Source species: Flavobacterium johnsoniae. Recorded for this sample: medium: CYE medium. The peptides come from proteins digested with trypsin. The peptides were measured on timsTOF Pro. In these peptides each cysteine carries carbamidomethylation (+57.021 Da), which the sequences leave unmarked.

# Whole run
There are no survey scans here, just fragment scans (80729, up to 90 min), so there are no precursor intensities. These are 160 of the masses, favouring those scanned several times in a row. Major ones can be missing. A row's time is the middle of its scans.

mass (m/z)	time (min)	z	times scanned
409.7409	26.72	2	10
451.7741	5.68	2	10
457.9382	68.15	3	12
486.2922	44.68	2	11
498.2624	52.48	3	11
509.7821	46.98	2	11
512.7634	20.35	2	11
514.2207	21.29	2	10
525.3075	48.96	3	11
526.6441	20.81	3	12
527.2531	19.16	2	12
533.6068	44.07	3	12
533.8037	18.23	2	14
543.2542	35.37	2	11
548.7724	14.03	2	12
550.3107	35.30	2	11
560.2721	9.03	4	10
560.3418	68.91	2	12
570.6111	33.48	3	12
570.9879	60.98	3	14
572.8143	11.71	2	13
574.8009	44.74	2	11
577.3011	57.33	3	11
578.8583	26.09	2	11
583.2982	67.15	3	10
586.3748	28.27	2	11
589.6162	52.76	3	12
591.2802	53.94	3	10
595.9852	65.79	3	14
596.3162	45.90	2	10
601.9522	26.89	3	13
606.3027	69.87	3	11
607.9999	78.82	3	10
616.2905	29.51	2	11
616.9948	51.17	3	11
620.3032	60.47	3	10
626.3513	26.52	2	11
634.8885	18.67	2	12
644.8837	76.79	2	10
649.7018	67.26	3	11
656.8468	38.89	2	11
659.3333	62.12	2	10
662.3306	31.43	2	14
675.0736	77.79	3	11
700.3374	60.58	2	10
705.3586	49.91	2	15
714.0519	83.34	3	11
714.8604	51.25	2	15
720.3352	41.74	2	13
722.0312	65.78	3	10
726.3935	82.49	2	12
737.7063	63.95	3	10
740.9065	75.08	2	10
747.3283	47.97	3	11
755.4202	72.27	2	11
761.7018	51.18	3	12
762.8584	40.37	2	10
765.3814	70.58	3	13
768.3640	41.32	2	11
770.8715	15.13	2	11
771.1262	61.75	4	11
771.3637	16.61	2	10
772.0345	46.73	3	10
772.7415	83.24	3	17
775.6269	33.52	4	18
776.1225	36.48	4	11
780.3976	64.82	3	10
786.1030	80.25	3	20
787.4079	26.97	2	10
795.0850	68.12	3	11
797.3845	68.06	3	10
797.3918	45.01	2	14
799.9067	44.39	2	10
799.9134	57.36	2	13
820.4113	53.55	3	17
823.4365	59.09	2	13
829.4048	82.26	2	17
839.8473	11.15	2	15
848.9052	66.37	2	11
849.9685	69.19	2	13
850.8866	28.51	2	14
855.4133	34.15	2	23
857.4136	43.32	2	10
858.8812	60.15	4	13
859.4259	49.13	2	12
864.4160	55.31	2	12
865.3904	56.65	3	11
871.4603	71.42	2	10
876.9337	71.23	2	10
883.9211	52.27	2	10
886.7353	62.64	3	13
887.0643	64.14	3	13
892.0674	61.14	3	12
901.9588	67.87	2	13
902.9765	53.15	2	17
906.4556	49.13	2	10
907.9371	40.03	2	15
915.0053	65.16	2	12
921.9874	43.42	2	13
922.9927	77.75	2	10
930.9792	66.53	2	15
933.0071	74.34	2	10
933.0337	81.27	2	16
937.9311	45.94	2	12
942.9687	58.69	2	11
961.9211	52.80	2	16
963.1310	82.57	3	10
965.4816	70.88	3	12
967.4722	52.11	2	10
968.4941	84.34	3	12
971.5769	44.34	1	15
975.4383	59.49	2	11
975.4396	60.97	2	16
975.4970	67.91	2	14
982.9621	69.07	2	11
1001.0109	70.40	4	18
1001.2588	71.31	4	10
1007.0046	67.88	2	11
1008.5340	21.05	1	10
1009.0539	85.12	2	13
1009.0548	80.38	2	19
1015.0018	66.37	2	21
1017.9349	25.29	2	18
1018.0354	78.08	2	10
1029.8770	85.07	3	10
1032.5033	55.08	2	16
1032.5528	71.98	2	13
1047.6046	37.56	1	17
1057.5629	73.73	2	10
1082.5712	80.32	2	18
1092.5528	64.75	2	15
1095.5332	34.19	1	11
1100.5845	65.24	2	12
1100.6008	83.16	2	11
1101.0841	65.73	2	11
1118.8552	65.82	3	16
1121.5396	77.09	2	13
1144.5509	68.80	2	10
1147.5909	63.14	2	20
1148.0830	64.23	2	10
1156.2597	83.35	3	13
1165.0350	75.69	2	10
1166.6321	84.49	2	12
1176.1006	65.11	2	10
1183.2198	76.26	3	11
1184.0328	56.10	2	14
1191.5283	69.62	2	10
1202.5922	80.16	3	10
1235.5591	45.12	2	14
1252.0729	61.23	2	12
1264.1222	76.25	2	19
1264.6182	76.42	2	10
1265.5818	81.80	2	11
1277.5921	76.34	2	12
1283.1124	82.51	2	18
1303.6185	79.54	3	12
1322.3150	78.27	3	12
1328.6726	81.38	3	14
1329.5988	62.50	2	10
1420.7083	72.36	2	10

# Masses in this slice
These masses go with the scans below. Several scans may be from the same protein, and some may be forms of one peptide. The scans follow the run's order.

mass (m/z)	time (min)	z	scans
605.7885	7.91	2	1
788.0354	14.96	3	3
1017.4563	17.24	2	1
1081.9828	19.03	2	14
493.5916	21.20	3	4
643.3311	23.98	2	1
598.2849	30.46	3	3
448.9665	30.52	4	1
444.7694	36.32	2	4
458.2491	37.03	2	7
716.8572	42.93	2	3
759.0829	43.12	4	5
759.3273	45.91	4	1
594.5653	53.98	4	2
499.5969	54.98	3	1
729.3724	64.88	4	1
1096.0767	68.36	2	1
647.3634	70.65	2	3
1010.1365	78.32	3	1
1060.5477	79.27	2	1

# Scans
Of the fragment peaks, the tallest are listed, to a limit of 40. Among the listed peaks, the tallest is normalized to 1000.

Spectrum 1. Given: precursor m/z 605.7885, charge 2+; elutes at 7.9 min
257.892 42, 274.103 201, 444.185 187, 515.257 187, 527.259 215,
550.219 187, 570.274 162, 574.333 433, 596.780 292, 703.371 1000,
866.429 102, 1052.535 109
Peak identities: y6 703.371, y5 574.333, p-H2O 2+ 596.780, b3 274.103, y10 2+ 570.274, y7 866.429
Suggested sequence: ASDAYEAAREK [0.99]
From: cysteine desulfurase (Fjoh_4655, A5FAW9)

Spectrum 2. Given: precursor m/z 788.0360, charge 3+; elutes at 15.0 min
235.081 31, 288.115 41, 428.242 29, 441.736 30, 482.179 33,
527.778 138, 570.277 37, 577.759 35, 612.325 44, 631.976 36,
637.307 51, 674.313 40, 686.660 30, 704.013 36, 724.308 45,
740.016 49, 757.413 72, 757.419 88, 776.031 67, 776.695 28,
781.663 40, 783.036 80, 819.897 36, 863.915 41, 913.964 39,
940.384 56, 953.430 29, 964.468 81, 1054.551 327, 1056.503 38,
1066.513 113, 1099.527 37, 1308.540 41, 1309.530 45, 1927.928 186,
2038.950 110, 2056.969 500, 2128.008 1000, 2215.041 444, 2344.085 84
Peak identities: b22 2128.008, b21 2056.969, b23 2215.041, b11 1054.551, b20 1927.928, b11 2+ 527.778, b21-H2O 2038.950, b8 757.419, b20 2+ 964.468, y9 940.384, y7 724.308, y13 1308.540, y3-H2O 288.115, b23-NH3 2+ 1099.527, b17 2+ 819.897
Suggested sequence: AKKAEGTAPEAPAAESESTTEASE [0.90]
From: Large ribosomal subunit protein bL17 (rplQ, A5FN14)

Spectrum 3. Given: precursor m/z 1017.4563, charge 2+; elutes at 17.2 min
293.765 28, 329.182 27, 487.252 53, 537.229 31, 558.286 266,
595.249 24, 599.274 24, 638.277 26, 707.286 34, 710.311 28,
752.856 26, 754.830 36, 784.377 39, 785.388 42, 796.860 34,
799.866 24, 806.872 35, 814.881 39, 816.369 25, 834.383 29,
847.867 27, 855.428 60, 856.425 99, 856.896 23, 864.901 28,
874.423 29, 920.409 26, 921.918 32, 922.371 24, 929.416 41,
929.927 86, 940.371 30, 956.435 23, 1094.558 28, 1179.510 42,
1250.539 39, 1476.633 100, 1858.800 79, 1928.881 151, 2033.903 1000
Peak identities: p 2033.903, b6 558.286, b20 1928.881, y15 1476.633, b9 855.428, b5 487.252, y12 1179.510, b19 2+ 929.416, y13 1250.539, b8 784.377, y9 940.371, b18 2+ 864.901, b12 1094.558, b3 329.182, b19-H2O 2+ 920.409, y6 595.249, y9-H2O 922.371, b20-NH3 2+ 956.435
Suggested sequence: KAEGTAPEAPAAESESTTEAS [0.99]
From: Large ribosomal subunit protein bL17 (rplQ, A5FN14)

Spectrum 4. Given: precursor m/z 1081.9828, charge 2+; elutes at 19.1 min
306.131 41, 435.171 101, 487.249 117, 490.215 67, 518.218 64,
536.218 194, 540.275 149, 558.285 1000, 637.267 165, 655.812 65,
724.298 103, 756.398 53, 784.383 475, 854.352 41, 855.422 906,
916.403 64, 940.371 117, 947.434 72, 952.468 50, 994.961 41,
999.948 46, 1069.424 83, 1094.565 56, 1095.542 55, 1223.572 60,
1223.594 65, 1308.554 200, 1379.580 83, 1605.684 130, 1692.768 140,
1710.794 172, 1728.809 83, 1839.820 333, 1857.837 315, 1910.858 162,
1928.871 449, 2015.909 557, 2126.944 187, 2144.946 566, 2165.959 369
Compared with scan 3, the neutral mass is about 129.05 Da heavier. Recurring here: scan 3's b5, b6, b8, b9, b12 and b20. Moved by the same mass: that scan's y6 to 724.298 (y7 here), y9 to 1069.424 (y10 here), y12 to 1308.554 (y13 here), y13 to 1379.580 (y14 here), y15 to 1605.684 (y16 here).
Peak identities: b6 558.285, b9 855.422, b21 2015.909, b8 784.383, b20 1928.871, b19-H2O 1839.820, b19 1857.837, y13 1308.554, y5 536.218, b18-H2O 1710.794, y6 637.267, b20-H2O 1910.858, b6-H2O 540.275, y16 1605.684, b5 487.249, y9 940.371, y7 724.298, y4 435.171, b18 1728.809, y10 1069.424, y14 1379.580, b14 2+ 655.812, b13 1223.594, y5-H2O 518.218, b12 1094.565, b10 952.468, b21-NH3 2+ 999.948, y3 306.131
Suggested sequence: KAEGTAPEAPAAESESTTEASE [0.99]
From: Large ribosomal subunit protein bL17 (rplQ, A5FN14)

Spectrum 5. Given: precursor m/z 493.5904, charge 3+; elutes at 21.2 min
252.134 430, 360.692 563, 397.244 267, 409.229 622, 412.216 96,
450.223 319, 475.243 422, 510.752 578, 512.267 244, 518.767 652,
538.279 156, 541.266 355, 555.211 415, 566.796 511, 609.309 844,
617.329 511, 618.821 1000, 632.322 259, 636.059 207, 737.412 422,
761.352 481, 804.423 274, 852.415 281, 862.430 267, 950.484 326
Peak identities: y11 2+ 618.821, y5 609.309, y9 2+ 518.767, y3 409.229, y6-NH3 2+ 360.692, y10-NH3 2+ 566.796, y8 2+ 475.243, y6 737.412, int PDKAE 541.266, b5-H2O 512.267, y4 538.279, int PDKA 412.216
Suggested sequence: EISLSPDKAEHPR [0.99]
From: cysteine desulfurase (Fjoh_4655, A5FAW9)

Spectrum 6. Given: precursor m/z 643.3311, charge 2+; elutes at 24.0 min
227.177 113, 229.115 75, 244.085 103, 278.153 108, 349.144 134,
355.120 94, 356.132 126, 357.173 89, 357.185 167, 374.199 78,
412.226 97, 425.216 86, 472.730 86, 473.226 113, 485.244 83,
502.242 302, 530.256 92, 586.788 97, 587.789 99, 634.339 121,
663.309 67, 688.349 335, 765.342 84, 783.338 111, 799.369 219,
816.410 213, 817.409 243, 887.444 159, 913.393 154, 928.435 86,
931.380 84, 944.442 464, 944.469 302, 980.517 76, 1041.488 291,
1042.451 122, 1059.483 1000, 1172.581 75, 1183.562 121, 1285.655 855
Peak identities: y10 1059.483, y6 688.349, y4 502.242, y9 944.469, y10-H2O 1041.488, y7-NH3 799.369, y7 816.410, y8 887.444, y10-NH3 1042.451, p-H2O 2+ 634.339, b2 227.177, y2 278.153, y11 2+ 586.788, y10 2+ 530.256, y9 2+ 472.730, y11 1172.581
Suggested sequence: LIDGAQSVSHMK [0.99]
From: cysteine desulfurase (Fjoh_4655, A5FAW9)

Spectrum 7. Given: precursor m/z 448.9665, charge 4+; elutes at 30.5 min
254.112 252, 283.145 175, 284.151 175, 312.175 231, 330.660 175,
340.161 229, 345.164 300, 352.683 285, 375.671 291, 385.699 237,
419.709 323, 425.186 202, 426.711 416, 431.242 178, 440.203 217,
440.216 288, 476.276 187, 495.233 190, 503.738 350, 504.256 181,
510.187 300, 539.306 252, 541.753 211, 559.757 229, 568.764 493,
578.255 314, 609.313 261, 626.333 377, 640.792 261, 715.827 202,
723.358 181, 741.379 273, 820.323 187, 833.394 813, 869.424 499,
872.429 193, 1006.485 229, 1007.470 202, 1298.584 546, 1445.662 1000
Peak identities: y11 1445.662, y10 1298.584, y7 869.424, y5 626.333, y8 2+ 503.738, y5-NH3 609.313, y10-H2O 2+ 640.792, y4 539.306, y2 312.175, y9-NH3 2+ 559.757, y8 1006.485, y8-NH3 2+ 495.233, y6-NH3 723.358
Suggested sequence: IAYFYEHENSNIHR [0.99]
From: cysteine desulfurase (Fjoh_4655, A5FAW9)

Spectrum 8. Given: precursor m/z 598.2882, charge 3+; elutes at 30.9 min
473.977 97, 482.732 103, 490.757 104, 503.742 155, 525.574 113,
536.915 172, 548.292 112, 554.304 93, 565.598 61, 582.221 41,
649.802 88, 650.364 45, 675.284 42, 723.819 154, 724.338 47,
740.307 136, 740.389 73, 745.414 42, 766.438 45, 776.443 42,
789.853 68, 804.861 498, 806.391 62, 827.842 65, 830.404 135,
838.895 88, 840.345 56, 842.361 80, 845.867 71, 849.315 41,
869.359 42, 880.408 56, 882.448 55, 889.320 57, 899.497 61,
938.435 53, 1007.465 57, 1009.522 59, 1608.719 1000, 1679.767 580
Peak identities: y12 1608.719, y13 1679.767, y12 2+ 804.861, y12 3+ 536.915, y8 2+ 503.742, y10 2+ 649.802, y6 740.389
Suggested sequence: IAYFYEHENSNIHR [0.90]
From: cysteine desulfurase (Fjoh_4655, A5FAW9)

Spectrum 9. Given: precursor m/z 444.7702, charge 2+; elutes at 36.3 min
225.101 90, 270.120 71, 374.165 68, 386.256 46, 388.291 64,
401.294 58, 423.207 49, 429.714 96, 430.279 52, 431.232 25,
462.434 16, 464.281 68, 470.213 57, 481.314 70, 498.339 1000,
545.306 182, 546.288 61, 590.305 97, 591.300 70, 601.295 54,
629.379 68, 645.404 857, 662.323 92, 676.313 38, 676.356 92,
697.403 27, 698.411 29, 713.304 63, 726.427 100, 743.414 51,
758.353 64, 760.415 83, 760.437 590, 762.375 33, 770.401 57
Peak identities: y4 498.339, y5 645.404, y6 760.437, y4-NH3 481.314, b3-NH3 374.165, y3 401.294, y6-NH3 743.414, b6-NH3 697.403
Suggested sequence: KDFPILR [0.98]
From: cysteine desulfurase (Fjoh_4655, A5FAW9)

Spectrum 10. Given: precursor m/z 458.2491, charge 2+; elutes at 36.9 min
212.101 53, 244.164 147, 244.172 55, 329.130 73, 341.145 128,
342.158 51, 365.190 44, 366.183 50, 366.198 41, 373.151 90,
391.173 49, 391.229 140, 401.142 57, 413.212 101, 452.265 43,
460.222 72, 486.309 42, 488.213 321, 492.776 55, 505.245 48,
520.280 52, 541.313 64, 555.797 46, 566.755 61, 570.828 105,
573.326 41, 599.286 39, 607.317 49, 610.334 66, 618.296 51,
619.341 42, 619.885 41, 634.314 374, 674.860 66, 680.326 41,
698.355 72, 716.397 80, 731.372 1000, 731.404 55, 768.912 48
Peak identities: y6 731.372, y5 634.314, int PNEF 488.213, y2 244.164, y3 391.229, int PNE 341.145, int PN 212.101, y4 520.280, y6 2+ 366.183
Suggested sequence: ALPNEFPK [0.99]
From: cysteine desulfurase (Fjoh_4655, A5FAW9)

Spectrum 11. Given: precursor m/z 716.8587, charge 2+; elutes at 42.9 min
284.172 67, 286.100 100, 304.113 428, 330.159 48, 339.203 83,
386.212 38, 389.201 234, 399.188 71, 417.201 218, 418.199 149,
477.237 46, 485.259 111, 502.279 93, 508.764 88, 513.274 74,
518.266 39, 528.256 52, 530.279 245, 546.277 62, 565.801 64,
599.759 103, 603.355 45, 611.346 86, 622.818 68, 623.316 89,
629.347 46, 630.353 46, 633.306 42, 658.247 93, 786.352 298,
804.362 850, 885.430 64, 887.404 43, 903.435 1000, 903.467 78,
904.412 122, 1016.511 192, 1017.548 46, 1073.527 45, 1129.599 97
Peak identities: y8 903.435, y7 804.362, b3 304.113, y7-H2O 786.352, b5 530.279, a4 389.201, b4 417.201, y9 1016.511, b3-H2O 286.100, y10 1129.599, y11 2+ M+1 623.316, y9 2+ 508.764, b6-H2O 611.346, b4-H2O 399.188, y11 2+ 622.818, y2 284.172, y8-H2O 885.430, y4 546.277, y4-H2O 528.256, b6 629.347, y5 633.306
Suggested sequence: STDIIVGNSFDHK [0.50] / STDLIVGNSFDHK [0.50]
I/L variants: identical fragment masses.
From: cysteine desulfurase (Fjoh_4655, A5FAW9)

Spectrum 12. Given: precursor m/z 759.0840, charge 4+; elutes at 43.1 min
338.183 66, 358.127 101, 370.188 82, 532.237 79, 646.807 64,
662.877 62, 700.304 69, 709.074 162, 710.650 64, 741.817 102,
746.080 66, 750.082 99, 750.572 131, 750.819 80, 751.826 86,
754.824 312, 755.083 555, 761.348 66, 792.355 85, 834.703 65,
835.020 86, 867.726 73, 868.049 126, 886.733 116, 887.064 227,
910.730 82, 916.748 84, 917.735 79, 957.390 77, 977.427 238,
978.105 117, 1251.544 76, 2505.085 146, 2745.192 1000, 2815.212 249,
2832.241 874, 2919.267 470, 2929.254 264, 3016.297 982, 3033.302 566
Peak identities: y24 2745.192, y25 2832.241, p 3033.302, y26 2919.267, p-NH3 4+ 754.824, y25-NH3 2815.212, y23 3+ M+1 887.064, y23 3+ 886.733, y13-NH3 2+ 751.826, y6 2+ 370.188, b6 532.237, y21 2+ 1251.544, y22 3+ 867.726, y21 3+ 834.703, y18 3+ 710.650
Suggested sequence: NSSSGVEENHDLNMNNPHNGFYDSNLK [0.90]
From: cysteine desulfurase (Fjoh_4655, A5FAW9)

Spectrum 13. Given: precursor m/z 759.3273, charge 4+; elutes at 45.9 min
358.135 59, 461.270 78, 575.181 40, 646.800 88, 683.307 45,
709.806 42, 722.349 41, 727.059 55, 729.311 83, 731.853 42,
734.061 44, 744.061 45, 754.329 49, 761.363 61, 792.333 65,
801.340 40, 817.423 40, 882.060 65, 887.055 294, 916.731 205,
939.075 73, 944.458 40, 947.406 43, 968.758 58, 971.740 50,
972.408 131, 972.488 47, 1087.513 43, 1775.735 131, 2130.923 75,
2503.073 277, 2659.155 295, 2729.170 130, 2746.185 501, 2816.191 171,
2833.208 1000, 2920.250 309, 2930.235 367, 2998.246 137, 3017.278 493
Compared with scan 12, the neutral mass is about 0.97 Da heavier. Moved by the same mass, divided by the ion's charge: that scan's y23 3+ to 887.055, y24 to 2746.185, y25 to 2833.208, y26 to 2920.250.
Peak identities: y25 2833.208, y24 2746.185, y26 2920.250, y23 2659.155, y23 3+ 887.055, y21 2503.073, y25-NH3 2816.191, y24-NH3 2729.170, y11 2+ 646.800, y4 461.270, y18 2130.923, b4-H2O 358.135
Suggested sequence: NSSSGVEENHDLNMNNPHN[Deamidated]GFYDSNLK [0.65] / something else [0.35]
From: cysteine desulfurase (Fjoh_4655, A5FAW9), if the peptide is right

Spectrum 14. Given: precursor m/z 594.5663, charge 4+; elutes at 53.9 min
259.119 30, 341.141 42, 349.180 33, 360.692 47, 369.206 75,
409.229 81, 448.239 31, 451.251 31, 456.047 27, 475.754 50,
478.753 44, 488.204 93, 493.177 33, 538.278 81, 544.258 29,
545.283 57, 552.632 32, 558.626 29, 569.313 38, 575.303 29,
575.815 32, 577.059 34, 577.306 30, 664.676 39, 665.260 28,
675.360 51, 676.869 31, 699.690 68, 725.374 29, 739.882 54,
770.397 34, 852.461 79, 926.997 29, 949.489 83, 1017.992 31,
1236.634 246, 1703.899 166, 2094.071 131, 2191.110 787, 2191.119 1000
Compared with scan 10, this peptide measures about 1459.75 Da heavier. Moved by the same mass: that scan's y2 to 1703.899 (y15 here), y5 to 2094.071 (y18 here), y6 to 2191.110 (y19 here).
Peak identities: y19 2191.110, y11 1236.634, y15 1703.899, y18 2094.071, y8 949.489, y3 409.229, y4 538.278, y15 2+ 852.461, y6 2+ 369.206, y13 2+ 739.882, y12 2+ 675.360, y6-NH3 2+ 360.692, y10 2+ 575.303
Suggested sequence: ALPNEFPKEISLSPDKAEHPR [0.99]
From: cysteine desulfurase (Fjoh_4655, A5FAW9)

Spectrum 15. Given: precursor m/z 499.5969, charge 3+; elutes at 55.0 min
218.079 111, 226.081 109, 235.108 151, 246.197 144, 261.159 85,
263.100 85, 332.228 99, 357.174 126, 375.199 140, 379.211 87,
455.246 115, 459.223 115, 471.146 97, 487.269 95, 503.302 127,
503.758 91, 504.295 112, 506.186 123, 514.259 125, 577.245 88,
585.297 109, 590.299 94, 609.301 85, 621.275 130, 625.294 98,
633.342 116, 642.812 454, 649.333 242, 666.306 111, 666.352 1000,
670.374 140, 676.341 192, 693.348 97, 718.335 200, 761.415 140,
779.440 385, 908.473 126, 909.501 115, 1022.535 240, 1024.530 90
Peak identities: y6 666.352, y11 2+ 642.812, y7 779.440, y6-NH3 649.333, y9 1022.535, b6 718.335, int DF-CO 235.108, y5 503.302, int NEL 357.174, y8 908.473, int DFNE 506.186, y10 2+ 585.297, y3 332.228, int DF 263.100
Suggested sequence: LVDFNELYNGGKK [0.99]
From: Large ribosomal subunit protein bL17 (rplQ, A5FN14)

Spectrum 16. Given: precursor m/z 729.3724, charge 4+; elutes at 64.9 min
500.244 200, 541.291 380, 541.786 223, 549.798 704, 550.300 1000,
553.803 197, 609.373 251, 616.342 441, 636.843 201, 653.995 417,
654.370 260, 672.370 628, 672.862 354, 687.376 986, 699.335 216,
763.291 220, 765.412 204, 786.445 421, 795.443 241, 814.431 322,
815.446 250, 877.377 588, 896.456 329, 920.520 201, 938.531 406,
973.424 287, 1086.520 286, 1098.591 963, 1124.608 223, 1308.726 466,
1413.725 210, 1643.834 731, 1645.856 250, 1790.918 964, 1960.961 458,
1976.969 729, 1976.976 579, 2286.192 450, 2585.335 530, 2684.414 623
Peak identities: y16 1790.918, y15 1643.834, y12 2+ 672.370, y24 2684.414, y17 1976.976, y23 2585.335, y20 2286.192, b9 938.531, y7 814.431, b10 1124.608, y11 2+ 636.843, b9-H2O 920.520, b10-H2O 2+ 553.803
Suggested sequence: ETVNGKPLVWFDNAATTQKPQSVIDR [0.90]
From: cysteine desulfurase (Fjoh_4655, A5FAW9)
Apparently also in the isolation window: GVITDSDGMPLPGASVAVQGGQK/3 at m/z 728.70, with y6 616.342, y7 687.376, y8 786.445, b10 973.424, b11 1086.520, y12 1098.591, y14 1308.726

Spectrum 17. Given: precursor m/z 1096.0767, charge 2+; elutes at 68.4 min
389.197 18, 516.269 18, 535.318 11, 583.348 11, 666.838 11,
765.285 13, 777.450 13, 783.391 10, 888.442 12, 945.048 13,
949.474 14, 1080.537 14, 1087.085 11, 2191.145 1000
Peak identities: p 2191.145, b17 2+ 949.474, y6 777.450, y4 535.318, p-H2O 2+ 1087.085, b8-NH3 783.391
Suggested sequence: STDLIVGNSFDHKEIQLFK [0.60] / something else [0.40]
From: cysteine desulfurase (Fjoh_4655, A5FAW9), if the peptide is right

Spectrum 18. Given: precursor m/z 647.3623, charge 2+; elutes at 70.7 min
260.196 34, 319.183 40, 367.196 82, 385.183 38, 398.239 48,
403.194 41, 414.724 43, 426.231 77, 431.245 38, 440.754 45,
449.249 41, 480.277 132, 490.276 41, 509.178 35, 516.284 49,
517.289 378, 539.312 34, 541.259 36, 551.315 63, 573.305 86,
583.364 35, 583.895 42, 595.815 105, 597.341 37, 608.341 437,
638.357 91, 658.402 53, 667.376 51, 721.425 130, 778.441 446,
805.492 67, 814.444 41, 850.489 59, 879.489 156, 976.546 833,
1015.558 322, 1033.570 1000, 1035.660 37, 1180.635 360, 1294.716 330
Peak identities: y11 1033.570, y10 976.546, y8 778.441, y6 608.341, y11 2+ 517.289, y12 1180.635, y11-H2O 1015.558, y9 879.489, y4 480.277, y7 721.425, p-H2O 2+ 638.357, b6 573.305, y3 367.196, y5 551.315, b5 516.284, b9 814.444, int FGPT 403.194, y9-H2O 2+ 431.245
Suggested sequence: LFGPTGIGALYGK [0.99]
From: cysteine desulfurase (Fjoh_4655, A5FAW9)

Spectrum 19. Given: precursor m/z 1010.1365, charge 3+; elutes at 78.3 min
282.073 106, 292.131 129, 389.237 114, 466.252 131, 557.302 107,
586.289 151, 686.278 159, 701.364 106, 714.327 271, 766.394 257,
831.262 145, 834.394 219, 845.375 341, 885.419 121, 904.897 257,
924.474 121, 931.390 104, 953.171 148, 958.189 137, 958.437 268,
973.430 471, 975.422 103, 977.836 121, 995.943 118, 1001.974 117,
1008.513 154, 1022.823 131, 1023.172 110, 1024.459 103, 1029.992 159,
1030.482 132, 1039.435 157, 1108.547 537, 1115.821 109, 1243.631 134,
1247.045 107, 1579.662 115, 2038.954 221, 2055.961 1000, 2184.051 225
Peak identities: y18 2055.961, y9 1108.547, b8 973.430, b7 845.375, b6 714.327, y6 766.394, y18-NH3 2038.954, y15 2+ 834.394, y3 389.237
Suggested sequence: EDLLNEMQPYQSGGNMIQDVTFEEIK [0.90]
From: cysteine desulfurase (Fjoh_4655, A5FAW9)

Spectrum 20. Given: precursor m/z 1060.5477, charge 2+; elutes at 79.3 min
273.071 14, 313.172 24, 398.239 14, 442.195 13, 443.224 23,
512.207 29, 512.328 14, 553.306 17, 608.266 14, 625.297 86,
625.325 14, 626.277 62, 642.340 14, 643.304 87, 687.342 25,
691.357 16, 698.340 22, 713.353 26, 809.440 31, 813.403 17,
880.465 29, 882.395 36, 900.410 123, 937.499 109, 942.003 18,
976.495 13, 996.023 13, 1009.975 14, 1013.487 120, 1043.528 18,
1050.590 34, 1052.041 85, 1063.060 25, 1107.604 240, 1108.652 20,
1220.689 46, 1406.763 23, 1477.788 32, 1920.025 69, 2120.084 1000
Peak identities: p 2120.084, y11 1107.604, b10 900.410, b11 1013.487, y9 937.499, b7 643.304, b7-H2O 625.297, p-NH3 2+ 1052.041, y20 1920.025, b7-NH3 626.277, y12 1220.689, b10-H2O 882.395, y10 1050.590, y15 1477.788, y7 809.440, y8 880.465, b6-H2O 512.207, y14 1406.763, y5 625.325, y21 2+ 996.023
Suggested sequence: EAGTGNIADAIGLGAAIDYVTK [0.99]
From: cysteine desulfurase (Fjoh_4655, A5FAW9)

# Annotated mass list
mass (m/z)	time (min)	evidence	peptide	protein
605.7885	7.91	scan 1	ASDAYEAAREK	cysteine desulfurase (A5FAW9)
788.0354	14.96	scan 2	AKKAEGTAPEAPAAESESTTEASE	rplQ
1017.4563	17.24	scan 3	KAEGTAPEAPAAESESTTEAS	rplQ
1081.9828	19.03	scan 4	KAEGTAPEAPAAESESTTEASE	rplQ
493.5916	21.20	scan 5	EISLSPDKAEHPR	cysteine desulfurase (A5FAW9)
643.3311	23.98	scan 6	LIDGAQSVSHMK	cysteine desulfurase (A5FAW9)
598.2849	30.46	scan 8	IAYFYEHENSNIHR	cysteine desulfurase (A5FAW9)
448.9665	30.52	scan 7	IAYFYEHENSNIHR	cysteine desulfurase (A5FAW9)
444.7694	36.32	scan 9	KDFPILR	cysteine desulfurase (A5FAW9)
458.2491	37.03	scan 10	ALPNEFPK	cysteine desulfurase (A5FAW9)
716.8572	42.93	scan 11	STDIIVGNSFDHK (I or L uncertain)	cysteine desulfurase (A5FAW9)
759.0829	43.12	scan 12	NSSSGVEENHDLNMNNPHNGFYDSNLK	cysteine desulfurase (A5FAW9)
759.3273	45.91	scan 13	NSSSGVEENHDLNMNNPHN[Deamidated]GFYDSNLK (uncertain)	cysteine desulfurase (A5FAW9), if the peptide is right
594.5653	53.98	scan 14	ALPNEFPKEISLSPDKAEHPR	cysteine desulfurase (A5FAW9)
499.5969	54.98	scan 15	LVDFNELYNGGKK	rplQ
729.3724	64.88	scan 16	ETVNGKPLVWFDNAATTQKPQSVIDR	cysteine desulfurase (A5FAW9)
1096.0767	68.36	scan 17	STDLIVGNSFDHKEIQLFK (uncertain)	cysteine desulfurase (A5FAW9), if the peptide is right
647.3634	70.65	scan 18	LFGPTGIGALYGK	cysteine desulfurase (A5FAW9)
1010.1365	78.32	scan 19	EDLLNEMQPYQSGGNMIQDVTFEEIK	cysteine desulfurase (A5FAW9)
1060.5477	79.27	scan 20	EAGTGNIADAIGLGAAIDYVTK	cysteine desulfurase (A5FAW9)

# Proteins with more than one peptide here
- Scans 1, 5, 6, 7, 8, 9, 10, 11, 12, 14, 16, 18, 19 and 20: 13 peptides of cysteine desulfurase (Fjoh_4655, A5FAW9). These scans cover residues 26-46, 115-141, 219-231, 248-294, 303-313, 436-447, 465-503 and 512-533 of its 644 residues. Scans 13 and 17 may belong here too.
- Scans 2, 3, 4 and 15: 4 peptides of Large ribosomal subunit protein bL17 (rplQ, A5FN14). These scans cover residues 115-127 and 140-163 of its 163 residues.